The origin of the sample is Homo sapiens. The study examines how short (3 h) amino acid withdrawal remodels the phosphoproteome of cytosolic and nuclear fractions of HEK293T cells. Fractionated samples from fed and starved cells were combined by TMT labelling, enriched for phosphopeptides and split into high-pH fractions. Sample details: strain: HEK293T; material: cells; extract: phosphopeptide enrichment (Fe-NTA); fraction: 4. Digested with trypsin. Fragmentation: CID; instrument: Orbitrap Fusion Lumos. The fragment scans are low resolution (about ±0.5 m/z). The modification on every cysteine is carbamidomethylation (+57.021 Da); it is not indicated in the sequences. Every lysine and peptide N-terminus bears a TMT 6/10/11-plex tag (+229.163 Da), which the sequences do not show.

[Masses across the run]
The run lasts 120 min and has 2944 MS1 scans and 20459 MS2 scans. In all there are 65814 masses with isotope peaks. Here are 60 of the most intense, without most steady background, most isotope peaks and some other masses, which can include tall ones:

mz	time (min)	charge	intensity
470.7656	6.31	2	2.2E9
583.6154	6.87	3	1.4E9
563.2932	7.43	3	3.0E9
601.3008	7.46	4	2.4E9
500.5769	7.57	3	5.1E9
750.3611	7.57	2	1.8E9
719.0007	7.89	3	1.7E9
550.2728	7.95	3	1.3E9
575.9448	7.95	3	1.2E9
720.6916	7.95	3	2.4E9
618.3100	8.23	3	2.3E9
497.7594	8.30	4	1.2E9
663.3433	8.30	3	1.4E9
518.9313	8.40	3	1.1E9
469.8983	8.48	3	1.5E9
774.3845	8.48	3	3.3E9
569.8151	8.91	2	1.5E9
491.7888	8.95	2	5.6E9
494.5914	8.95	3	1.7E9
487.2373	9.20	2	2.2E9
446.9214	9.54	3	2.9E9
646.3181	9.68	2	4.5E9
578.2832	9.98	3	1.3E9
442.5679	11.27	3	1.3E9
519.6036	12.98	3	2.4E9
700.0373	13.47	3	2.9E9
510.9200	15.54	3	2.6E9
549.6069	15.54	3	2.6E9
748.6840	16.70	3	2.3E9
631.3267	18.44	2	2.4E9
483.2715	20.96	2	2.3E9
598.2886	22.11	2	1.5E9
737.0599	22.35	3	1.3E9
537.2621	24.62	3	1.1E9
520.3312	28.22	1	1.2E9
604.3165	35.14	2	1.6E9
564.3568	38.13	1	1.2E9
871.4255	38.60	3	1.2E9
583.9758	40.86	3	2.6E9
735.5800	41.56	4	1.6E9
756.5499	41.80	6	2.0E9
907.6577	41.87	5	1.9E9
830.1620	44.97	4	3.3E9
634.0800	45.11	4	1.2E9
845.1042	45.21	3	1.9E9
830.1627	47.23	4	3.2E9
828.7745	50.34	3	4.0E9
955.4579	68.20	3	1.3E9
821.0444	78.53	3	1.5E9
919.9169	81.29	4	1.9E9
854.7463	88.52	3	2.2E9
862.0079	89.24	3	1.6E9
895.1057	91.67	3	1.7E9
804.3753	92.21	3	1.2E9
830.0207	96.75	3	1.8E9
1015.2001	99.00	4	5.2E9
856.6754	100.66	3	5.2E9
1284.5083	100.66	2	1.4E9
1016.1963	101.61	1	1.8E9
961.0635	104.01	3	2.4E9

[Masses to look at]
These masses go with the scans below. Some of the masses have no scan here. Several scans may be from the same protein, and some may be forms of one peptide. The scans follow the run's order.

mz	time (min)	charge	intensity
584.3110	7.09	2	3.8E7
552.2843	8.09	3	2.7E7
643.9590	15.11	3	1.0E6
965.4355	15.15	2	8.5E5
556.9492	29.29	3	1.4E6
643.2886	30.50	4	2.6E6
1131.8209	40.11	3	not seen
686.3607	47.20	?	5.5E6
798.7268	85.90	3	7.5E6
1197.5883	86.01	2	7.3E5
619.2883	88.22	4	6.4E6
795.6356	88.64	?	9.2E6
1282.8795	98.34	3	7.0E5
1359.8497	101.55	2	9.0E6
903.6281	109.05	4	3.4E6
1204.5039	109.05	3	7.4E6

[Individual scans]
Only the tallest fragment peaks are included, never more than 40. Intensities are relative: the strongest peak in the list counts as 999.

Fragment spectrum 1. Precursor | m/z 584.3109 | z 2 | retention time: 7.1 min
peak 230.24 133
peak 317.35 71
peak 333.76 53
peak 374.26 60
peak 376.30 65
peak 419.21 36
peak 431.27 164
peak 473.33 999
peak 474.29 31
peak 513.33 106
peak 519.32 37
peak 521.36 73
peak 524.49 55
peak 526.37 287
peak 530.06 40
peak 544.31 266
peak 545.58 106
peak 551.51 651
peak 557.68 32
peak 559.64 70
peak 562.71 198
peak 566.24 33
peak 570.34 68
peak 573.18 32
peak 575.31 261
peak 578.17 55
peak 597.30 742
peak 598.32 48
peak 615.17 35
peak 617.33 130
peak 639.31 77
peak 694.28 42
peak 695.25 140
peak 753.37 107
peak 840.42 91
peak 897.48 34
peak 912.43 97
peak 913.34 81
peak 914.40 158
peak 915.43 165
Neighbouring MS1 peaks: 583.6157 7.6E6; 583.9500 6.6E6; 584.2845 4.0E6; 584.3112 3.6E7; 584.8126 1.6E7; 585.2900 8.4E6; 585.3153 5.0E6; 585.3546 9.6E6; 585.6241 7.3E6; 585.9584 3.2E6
First choice: SGGPS[Phospho]PK
Match probability: 0.99
Protein: RNA binding motif protein, X-linked-like-1 (RBMXL1, Q96E39)
Annotation:
473.33  y2
597.30  b5-H3PO4
575.31  parent-H2O^2+
431.27  b3
695.25  b5
753.37  y6-H3PO4
639.31  y4-H3PO4
317.35  b1
376.30  y1
374.26  b2
598.32  b5-H3PO4 iso1
694.28  b6-H3PO4
474.29  y2 iso1

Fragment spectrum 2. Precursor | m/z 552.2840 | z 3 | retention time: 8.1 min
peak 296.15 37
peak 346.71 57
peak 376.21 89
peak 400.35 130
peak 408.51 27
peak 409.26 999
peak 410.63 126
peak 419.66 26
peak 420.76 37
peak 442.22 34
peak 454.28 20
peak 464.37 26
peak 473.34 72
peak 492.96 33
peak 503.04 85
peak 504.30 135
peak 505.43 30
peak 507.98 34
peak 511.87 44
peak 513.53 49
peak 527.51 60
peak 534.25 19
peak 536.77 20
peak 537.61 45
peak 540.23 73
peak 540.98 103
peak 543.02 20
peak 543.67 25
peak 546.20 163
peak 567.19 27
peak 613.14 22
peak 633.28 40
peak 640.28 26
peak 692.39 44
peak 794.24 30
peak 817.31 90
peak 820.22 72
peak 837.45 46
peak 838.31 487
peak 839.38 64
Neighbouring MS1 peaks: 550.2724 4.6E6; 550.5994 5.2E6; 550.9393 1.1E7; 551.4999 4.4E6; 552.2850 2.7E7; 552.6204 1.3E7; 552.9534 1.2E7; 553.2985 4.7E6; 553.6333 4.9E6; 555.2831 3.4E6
First choice: TT[Phospho]PTQPSEQK
Match probability: 0.80
Alternatives: T[Phospho]TPTQPSEQK - 0.15
The doubt is over which residue is modified.
Protein: SR-related and CTD-associated factor 4 (SCAF4, O95104)
Annotation (first sequence):
409.26  y5^2+
838.31  b5
546.20  parent-H2O^3+
504.30  y2
400.35  y5-H2O^2+
410.63  b5-H2O^2+
817.31  y5
376.21  y1
473.34  y6^2+
839.38  b5 iso1
837.45  b6-H3PO4
633.28  y3
505.43  y2 iso1
567.19  b8-H2O^2+
640.28  b9^2+

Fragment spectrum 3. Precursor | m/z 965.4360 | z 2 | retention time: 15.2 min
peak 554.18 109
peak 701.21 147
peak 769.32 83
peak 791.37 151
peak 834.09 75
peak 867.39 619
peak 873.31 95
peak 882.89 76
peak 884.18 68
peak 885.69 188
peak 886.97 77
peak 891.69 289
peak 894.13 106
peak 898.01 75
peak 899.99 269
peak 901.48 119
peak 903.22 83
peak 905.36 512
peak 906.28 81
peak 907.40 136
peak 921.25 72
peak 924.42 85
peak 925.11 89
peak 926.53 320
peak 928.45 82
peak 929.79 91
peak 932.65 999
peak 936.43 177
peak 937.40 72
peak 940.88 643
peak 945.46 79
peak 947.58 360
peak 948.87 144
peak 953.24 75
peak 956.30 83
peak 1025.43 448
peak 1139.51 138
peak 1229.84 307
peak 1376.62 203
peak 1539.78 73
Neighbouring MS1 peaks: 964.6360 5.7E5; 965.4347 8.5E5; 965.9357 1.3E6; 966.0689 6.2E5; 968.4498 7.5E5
First choice: TTSSANNPNLM[Oxidation]YQDE
Match probability: 0.90
Protein: Probable ATP-dependent RNA helicase DDX17 (DDX17, Q92841)
Annotation:
905.36  b7
1025.43  y8
1376.62  b11
791.37  b6
701.21  y5
1139.51  y9
554.18  y4
956.30  parent-H2O^2+
928.45  y7
906.28  b7 iso1
1539.78  b12

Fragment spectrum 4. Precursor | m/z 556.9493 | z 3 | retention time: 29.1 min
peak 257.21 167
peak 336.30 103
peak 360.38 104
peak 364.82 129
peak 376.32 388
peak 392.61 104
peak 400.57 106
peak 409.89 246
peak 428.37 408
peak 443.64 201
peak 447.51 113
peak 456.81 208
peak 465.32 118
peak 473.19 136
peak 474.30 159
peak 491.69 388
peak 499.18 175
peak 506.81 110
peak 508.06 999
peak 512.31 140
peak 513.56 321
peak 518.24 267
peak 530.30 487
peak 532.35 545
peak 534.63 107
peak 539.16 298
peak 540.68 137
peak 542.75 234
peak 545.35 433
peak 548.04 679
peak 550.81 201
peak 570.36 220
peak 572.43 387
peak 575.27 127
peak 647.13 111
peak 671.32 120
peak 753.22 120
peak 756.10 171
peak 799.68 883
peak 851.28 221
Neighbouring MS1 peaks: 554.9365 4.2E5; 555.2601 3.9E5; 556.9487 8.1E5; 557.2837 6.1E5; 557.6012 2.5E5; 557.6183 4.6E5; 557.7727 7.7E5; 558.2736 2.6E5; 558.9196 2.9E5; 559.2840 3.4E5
First choice: ES[Phospho]PVEFTGHK
Match probability: 0.99
Protein: Polynucleotide 5'-hydroxyl-kinase NOL9 (NOL9, Q5SY16)
Annotation:
428.37  b2-H3PO4
376.32  y1
572.43  y8^2+
513.56  y2
409.89  y5^2+
851.28  b5
570.36  y3
257.21  y2^2+
474.30  y6^2+
671.32  y4
336.30  y4^2+

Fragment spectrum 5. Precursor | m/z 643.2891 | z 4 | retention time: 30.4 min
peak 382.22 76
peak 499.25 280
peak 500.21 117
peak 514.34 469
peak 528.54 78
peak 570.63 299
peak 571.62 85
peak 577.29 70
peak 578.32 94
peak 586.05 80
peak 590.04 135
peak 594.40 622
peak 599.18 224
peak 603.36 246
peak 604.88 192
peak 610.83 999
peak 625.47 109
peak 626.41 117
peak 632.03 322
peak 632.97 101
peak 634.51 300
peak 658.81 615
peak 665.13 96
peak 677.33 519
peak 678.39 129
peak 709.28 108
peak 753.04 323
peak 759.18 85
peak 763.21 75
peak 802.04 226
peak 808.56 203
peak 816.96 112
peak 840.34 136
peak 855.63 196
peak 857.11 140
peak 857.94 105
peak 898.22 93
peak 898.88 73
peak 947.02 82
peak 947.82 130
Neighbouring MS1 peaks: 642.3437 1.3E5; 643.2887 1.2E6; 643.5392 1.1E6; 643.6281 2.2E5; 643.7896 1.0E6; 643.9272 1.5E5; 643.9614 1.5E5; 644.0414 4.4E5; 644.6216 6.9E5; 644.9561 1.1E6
First choice: GNIYYQSYEHRS[Phospho]PS[Phospho]PNIR
Match probability: 0.80
Alternatives: GNIYYQS[Phospho]YEHRSPS[Phospho]PNIR - 0.05
The doubt is over which residue is modified.
Protein: BCLAF1 and THRAP3 family member 3 (BCLAF3, A2AJT9)
Annotation (first sequence):
658.81  b14-H3PO4^3+
677.33  b4
514.34  b3
753.04  y12-H3PO4^2+
632.03  y14^3+
499.25  y4
802.04  y12^2+
855.63  b12-H3PO4^2+
840.34  b5
947.82  y14^2+
678.39  b4 iso1
500.21  y4 iso1
816.96  y13-H3PO4^2+
709.28  y11-H3PO4^2+
382.22  y6^2+
763.21  y6
898.88  y14-H3PO4^2+

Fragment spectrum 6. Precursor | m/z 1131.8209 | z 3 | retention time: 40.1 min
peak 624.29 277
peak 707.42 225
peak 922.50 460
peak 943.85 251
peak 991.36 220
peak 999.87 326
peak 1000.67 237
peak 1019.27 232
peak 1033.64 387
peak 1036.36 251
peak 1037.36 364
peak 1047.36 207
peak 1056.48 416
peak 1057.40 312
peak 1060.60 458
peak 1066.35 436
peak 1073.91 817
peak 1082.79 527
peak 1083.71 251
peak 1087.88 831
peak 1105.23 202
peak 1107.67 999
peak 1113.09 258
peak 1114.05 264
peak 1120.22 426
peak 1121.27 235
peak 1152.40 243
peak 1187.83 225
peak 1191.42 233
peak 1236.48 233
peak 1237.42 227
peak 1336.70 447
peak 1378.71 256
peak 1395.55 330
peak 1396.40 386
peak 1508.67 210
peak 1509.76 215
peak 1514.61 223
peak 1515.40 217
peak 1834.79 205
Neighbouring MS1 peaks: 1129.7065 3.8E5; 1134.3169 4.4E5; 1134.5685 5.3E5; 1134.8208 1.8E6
First choice: HSTS[Phospho]PSLDSEYNEELNEDDSQSDEK
Match probability: 0.45
Alternatives: HS[Phospho]TSPSLDSEYNEELNEDDSQSDEK - 0.15; HSTSPSLDS[Phospho]EYNEELNEDDSQSDEK - 0.10; HSTSPS[Phospho]LDSEYNEELNEDDSQSDEK - 0.10
The doubt is over which residue is modified.
Protein: Replication factor C subunit 1 (RFC1, P35251)
Annotation (first sequence):
922.50  y6
1336.70  y21^2+
1396.40  b23-H3PO4^2+
1037.36  y7
1395.55  y10
999.87  b15^2+
624.29  b4-H3PO4
1378.71  b22-H2O^2+
943.85  b14^2+
1036.36  b8-H3PO4
1152.40  y8
1236.48  b19^2+
1019.27  b7
707.42  y4
1187.83  y18^2+ or b19-H3PO4^2+
1514.61  y24^2+
1509.76  b24^2+
1508.67  y11

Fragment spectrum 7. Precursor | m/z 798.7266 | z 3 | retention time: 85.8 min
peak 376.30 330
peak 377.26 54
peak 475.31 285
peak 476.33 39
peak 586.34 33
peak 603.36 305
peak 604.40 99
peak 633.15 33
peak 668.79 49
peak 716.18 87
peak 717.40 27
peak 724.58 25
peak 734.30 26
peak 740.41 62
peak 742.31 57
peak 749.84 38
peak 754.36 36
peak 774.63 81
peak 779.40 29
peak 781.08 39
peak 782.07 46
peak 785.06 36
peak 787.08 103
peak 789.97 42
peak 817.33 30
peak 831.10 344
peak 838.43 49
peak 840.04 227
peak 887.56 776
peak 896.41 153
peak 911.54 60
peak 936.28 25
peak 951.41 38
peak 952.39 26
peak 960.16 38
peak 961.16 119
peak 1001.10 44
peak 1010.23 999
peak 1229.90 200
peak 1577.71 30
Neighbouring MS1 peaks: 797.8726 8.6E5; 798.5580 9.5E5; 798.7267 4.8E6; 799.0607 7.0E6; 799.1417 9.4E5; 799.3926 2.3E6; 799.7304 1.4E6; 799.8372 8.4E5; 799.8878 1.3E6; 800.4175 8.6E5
First choice: IIYDSDS[Phospho]ESEETLQVK
Match probability: 0.45
Alternatives: IIYDSDSES[Phospho]EETLQVK - 0.45; IIYDS[Phospho]DSESEETLQVK - 0.10
The doubt is over which residue is modified.
Protein: Replication factor C subunit 1 (RFC1, P35251)
Annotation (first sequence):
1010.23  b15^2+
887.56  b13-H2O^2+
831.10  y12^2+
376.30  y1
603.36  y3
475.31  y2
840.04  b12^2+
896.41  b13^2+
961.16  b15-H3PO4^2+ or y14-H2O^2+
787.08  y11^2+
604.40  y3 iso1
740.41  b11-H3PO4^2+
911.54  b14-H3PO4^2+
377.26  y1 iso1
782.07  y12-H3PO4^2+
1001.10  b15-H2O^2+
476.33  y2 iso1
951.41  b14-H2O^2+
586.34  y3-NH3
1577.71  b11
817.33  y5
734.30  b4
936.28  b6

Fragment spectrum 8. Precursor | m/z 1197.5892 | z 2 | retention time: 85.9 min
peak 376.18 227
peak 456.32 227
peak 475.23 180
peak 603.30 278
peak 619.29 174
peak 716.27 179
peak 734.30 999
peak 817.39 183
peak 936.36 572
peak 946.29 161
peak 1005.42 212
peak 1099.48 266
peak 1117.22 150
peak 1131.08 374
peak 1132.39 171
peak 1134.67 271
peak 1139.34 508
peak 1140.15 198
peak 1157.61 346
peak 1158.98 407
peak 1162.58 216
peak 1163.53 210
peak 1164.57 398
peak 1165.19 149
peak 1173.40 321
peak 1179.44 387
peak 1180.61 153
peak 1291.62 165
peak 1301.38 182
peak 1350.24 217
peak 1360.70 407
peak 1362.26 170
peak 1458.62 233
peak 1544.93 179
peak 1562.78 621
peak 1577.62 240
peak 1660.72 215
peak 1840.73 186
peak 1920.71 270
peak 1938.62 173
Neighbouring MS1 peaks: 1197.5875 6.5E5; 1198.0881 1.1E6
First choice: IIYDSDS[Phospho]ESEETLQVK
Match probability: 0.95
Protein: Replication factor C subunit 1 (RFC1, P35251)
Annotation:
734.30  b4
1562.78  y12-H3PO4
936.36  b6
1360.70  y10-H3PO4
603.30  y3
1920.71  y14-H2O or b15-H3PO4
1577.62  b11
1458.62  y10
376.18  y1
456.32  b2
1162.58  y8
1660.72  y12
1005.42  b7-H3PO4
1840.73  y14-H3PO4
817.39  y5
475.23  y2
716.27  b4-H2O or y4
619.29  b3
1938.62  y14
1291.62  y9

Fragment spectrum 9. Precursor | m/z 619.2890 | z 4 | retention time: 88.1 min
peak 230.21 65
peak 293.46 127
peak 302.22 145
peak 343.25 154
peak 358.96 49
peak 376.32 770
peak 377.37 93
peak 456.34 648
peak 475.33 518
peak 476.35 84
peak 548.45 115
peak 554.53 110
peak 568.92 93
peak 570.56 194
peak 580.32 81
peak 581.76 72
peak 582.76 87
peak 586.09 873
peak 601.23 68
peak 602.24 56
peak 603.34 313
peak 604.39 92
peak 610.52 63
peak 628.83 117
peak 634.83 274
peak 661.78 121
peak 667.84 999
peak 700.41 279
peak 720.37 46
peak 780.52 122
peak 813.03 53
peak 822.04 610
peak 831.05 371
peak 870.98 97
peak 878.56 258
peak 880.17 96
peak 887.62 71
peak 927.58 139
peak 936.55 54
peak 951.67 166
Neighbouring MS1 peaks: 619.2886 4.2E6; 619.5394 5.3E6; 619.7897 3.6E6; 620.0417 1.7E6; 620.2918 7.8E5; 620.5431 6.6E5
First choice: IIYDS[Phospho]DS[Phospho]ESEETLQVK
Match probability: 0.40
Alternatives: IIYDSDS[Phospho]ES[Phospho]EETLQVK - 0.35; IIYDS[Phospho]DSES[Phospho]EETLQVK - 0.15; IIYDSDSES[Phospho]EET[Phospho]LQVK - 0.05
The doubt is over which residue is modified.
Protein: Replication factor C subunit 1 (RFC1, P35251)
Annotation (first sequence):
376.32  y1
456.34  b2
822.04  y12-H3PO4^2+
475.33  y2
831.05  b12-H3PO4^2+
603.34  y3
700.41  b9^2+
951.67  b14-H3PO4^2+
343.25  b1
302.22  y3^2+
927.58  b13-H2O^2+
780.52  b11-H3PO4^2+
870.98  y12^2+ or b12-H2O^2+
880.17  b12^2+
377.37  y1 iso1
604.39  y3 iso1
476.35  y2 iso1
581.76  y8^2+
887.62  b13-H3PO4^2+
936.55  b13^2+
358.96  y4^2+

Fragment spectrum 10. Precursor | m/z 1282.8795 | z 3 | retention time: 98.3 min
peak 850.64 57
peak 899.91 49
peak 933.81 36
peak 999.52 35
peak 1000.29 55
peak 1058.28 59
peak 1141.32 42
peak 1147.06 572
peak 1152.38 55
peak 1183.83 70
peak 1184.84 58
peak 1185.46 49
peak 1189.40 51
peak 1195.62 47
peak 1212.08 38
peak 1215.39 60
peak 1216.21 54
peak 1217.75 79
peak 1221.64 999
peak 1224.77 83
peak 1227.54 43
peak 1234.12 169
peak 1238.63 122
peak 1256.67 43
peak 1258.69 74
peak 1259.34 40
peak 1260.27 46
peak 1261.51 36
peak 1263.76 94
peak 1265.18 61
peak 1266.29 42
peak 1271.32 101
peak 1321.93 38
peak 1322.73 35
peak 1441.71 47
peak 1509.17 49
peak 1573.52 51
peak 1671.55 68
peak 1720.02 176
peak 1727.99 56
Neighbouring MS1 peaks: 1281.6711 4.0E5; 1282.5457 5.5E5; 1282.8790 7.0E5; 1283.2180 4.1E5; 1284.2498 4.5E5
First choice: no reliable match

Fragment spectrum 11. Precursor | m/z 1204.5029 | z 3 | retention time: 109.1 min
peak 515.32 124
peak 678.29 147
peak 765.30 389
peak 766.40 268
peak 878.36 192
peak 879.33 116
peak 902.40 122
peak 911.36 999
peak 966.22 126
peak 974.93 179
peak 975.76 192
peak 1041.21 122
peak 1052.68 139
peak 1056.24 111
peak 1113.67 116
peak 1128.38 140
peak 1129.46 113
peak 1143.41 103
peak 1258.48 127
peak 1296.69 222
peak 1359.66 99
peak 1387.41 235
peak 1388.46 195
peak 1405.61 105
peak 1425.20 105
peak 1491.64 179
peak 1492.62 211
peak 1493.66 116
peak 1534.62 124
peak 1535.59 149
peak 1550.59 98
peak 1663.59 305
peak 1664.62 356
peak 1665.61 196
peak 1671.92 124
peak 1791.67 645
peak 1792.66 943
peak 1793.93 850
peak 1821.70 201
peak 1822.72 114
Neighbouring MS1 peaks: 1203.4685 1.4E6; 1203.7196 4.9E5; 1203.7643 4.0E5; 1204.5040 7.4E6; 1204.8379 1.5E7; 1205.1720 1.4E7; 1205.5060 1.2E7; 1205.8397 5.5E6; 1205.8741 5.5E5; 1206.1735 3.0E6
First choice: VEET[Phospho]DMEDEFEQPTMSFESYLSYDQPR
Match probability: 0.99
Protein: Elongin-A (ELOA, Q14241)
Annotation:
911.36  y15^2+
1791.67  b12
765.30  y6
1664.62  b11 iso1
1663.59  b11
1387.41  b9
1388.46  b9 iso1
878.36  y7
1491.64  y12
974.93  y16^2+
1535.59  b10 iso1
678.29  y5
1128.38  y9
1258.48  b8
515.32  y4
1534.62  b10
902.40  y15-NH3^2+ or y15-H2O^2+
879.33  y7 iso1
1129.46  y9 iso1
1143.41  b7

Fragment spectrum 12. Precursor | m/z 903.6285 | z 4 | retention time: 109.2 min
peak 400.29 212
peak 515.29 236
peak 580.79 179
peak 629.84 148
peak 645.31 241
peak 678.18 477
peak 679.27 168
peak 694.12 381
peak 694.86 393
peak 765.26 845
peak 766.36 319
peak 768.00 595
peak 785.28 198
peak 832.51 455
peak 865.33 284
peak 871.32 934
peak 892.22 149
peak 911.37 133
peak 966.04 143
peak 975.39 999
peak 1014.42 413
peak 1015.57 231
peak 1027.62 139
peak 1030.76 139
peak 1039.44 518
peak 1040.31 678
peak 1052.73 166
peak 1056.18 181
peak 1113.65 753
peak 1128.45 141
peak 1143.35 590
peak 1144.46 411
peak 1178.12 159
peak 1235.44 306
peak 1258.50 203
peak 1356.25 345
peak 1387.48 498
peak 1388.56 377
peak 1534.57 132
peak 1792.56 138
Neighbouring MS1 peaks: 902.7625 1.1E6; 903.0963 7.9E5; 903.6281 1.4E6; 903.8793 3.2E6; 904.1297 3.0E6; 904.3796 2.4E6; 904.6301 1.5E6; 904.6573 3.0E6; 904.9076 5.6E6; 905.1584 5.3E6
The same neutral mass as scan 11, in a different charge state and at about the same time. Recurring here: that scan's b9, b10, y4, y5, y6, y9, y15^2+ and y16^2+.
First choice: VEET[Phospho]DMEDEFEQPTMSFESYLSYDQPR
Match probability: 0.99
Protein: Elongin-A (ELOA, Q14241)
Annotation:
975.39  y16^2+
765.26  y6
768.00  b10^2+ or b4
1143.35  b7
1039.44  y17^2+
1387.48  b9
678.18  y5
832.51  b11^2+
1014.42  b6
1144.46  b7 iso1
1388.56  b9 iso1
766.36  y6 iso1
1235.44  y20^2+
865.33  b5-H2O
645.31  b9-H3PO4^2+
515.29  y4
1015.57  b6 iso1
400.29  y3
1258.50  b8
785.28  b5-H3PO4
580.79  b8-H3PO4^2+
679.27  y5 iso1
966.04  y16-H2O^2+
1128.45  y9
1030.76  y17-H2O^2+ or y17-NH3^2+
911.37  y15^2+
1534.57  b10

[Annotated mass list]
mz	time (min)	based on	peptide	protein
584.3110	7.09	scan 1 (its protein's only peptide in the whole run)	SGGPS[Phospho]PK	RBMXL1 (rests on one peptide)
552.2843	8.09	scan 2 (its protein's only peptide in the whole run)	TT[Phospho]PTQPSEQK (site uncertain)	SCAF4 (rests on one peptide)
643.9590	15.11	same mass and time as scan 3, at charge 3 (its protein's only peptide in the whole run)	TTSSANNPNLM[Oxidation]YQDE	DDX17 (rests on one peptide)
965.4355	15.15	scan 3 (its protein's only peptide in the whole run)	TTSSANNPNLM[Oxidation]YQDE	DDX17 (rests on one peptide)
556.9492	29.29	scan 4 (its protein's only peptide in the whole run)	ES[Phospho]PVEFTGHK	NOL9 (rests on one peptide)
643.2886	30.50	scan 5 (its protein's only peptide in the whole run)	GNIYYQSYEHRS[Phospho]PS[Phospho]PNIR (site uncertain)	BCLAF3 (rests on one peptide)
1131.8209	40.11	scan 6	HSTS[Phospho]PSLDSEYNEELNEDDSQSDEK (site uncertain)	RFC1
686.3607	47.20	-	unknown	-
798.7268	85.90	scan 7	IIYDSDS[Phospho]ESEETLQVK (site uncertain)	RFC1
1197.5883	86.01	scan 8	IIYDSDS[Phospho]ESEETLQVK	RFC1
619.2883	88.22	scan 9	IIYDS[Phospho]DS[Phospho]ESEETLQVK (site uncertain)	RFC1
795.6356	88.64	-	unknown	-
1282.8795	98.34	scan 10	unknown	-
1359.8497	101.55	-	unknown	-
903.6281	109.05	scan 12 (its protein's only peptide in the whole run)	VEET[Phospho]DMEDEFEQPTMSFESYLSYDQPR	ELOA (rests on one peptide)
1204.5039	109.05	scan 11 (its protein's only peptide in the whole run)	VEET[Phospho]DMEDEFEQPTMSFESYLSYDQPR	ELOA (rests on one peptide)

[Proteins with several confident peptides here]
- Scans 6, 7, 8 and 9: 2 peptides of Replication factor C subunit 1 (RFC1, P35251). These scans cover residues 65-80 and 1085-1109 of its 1148 residues.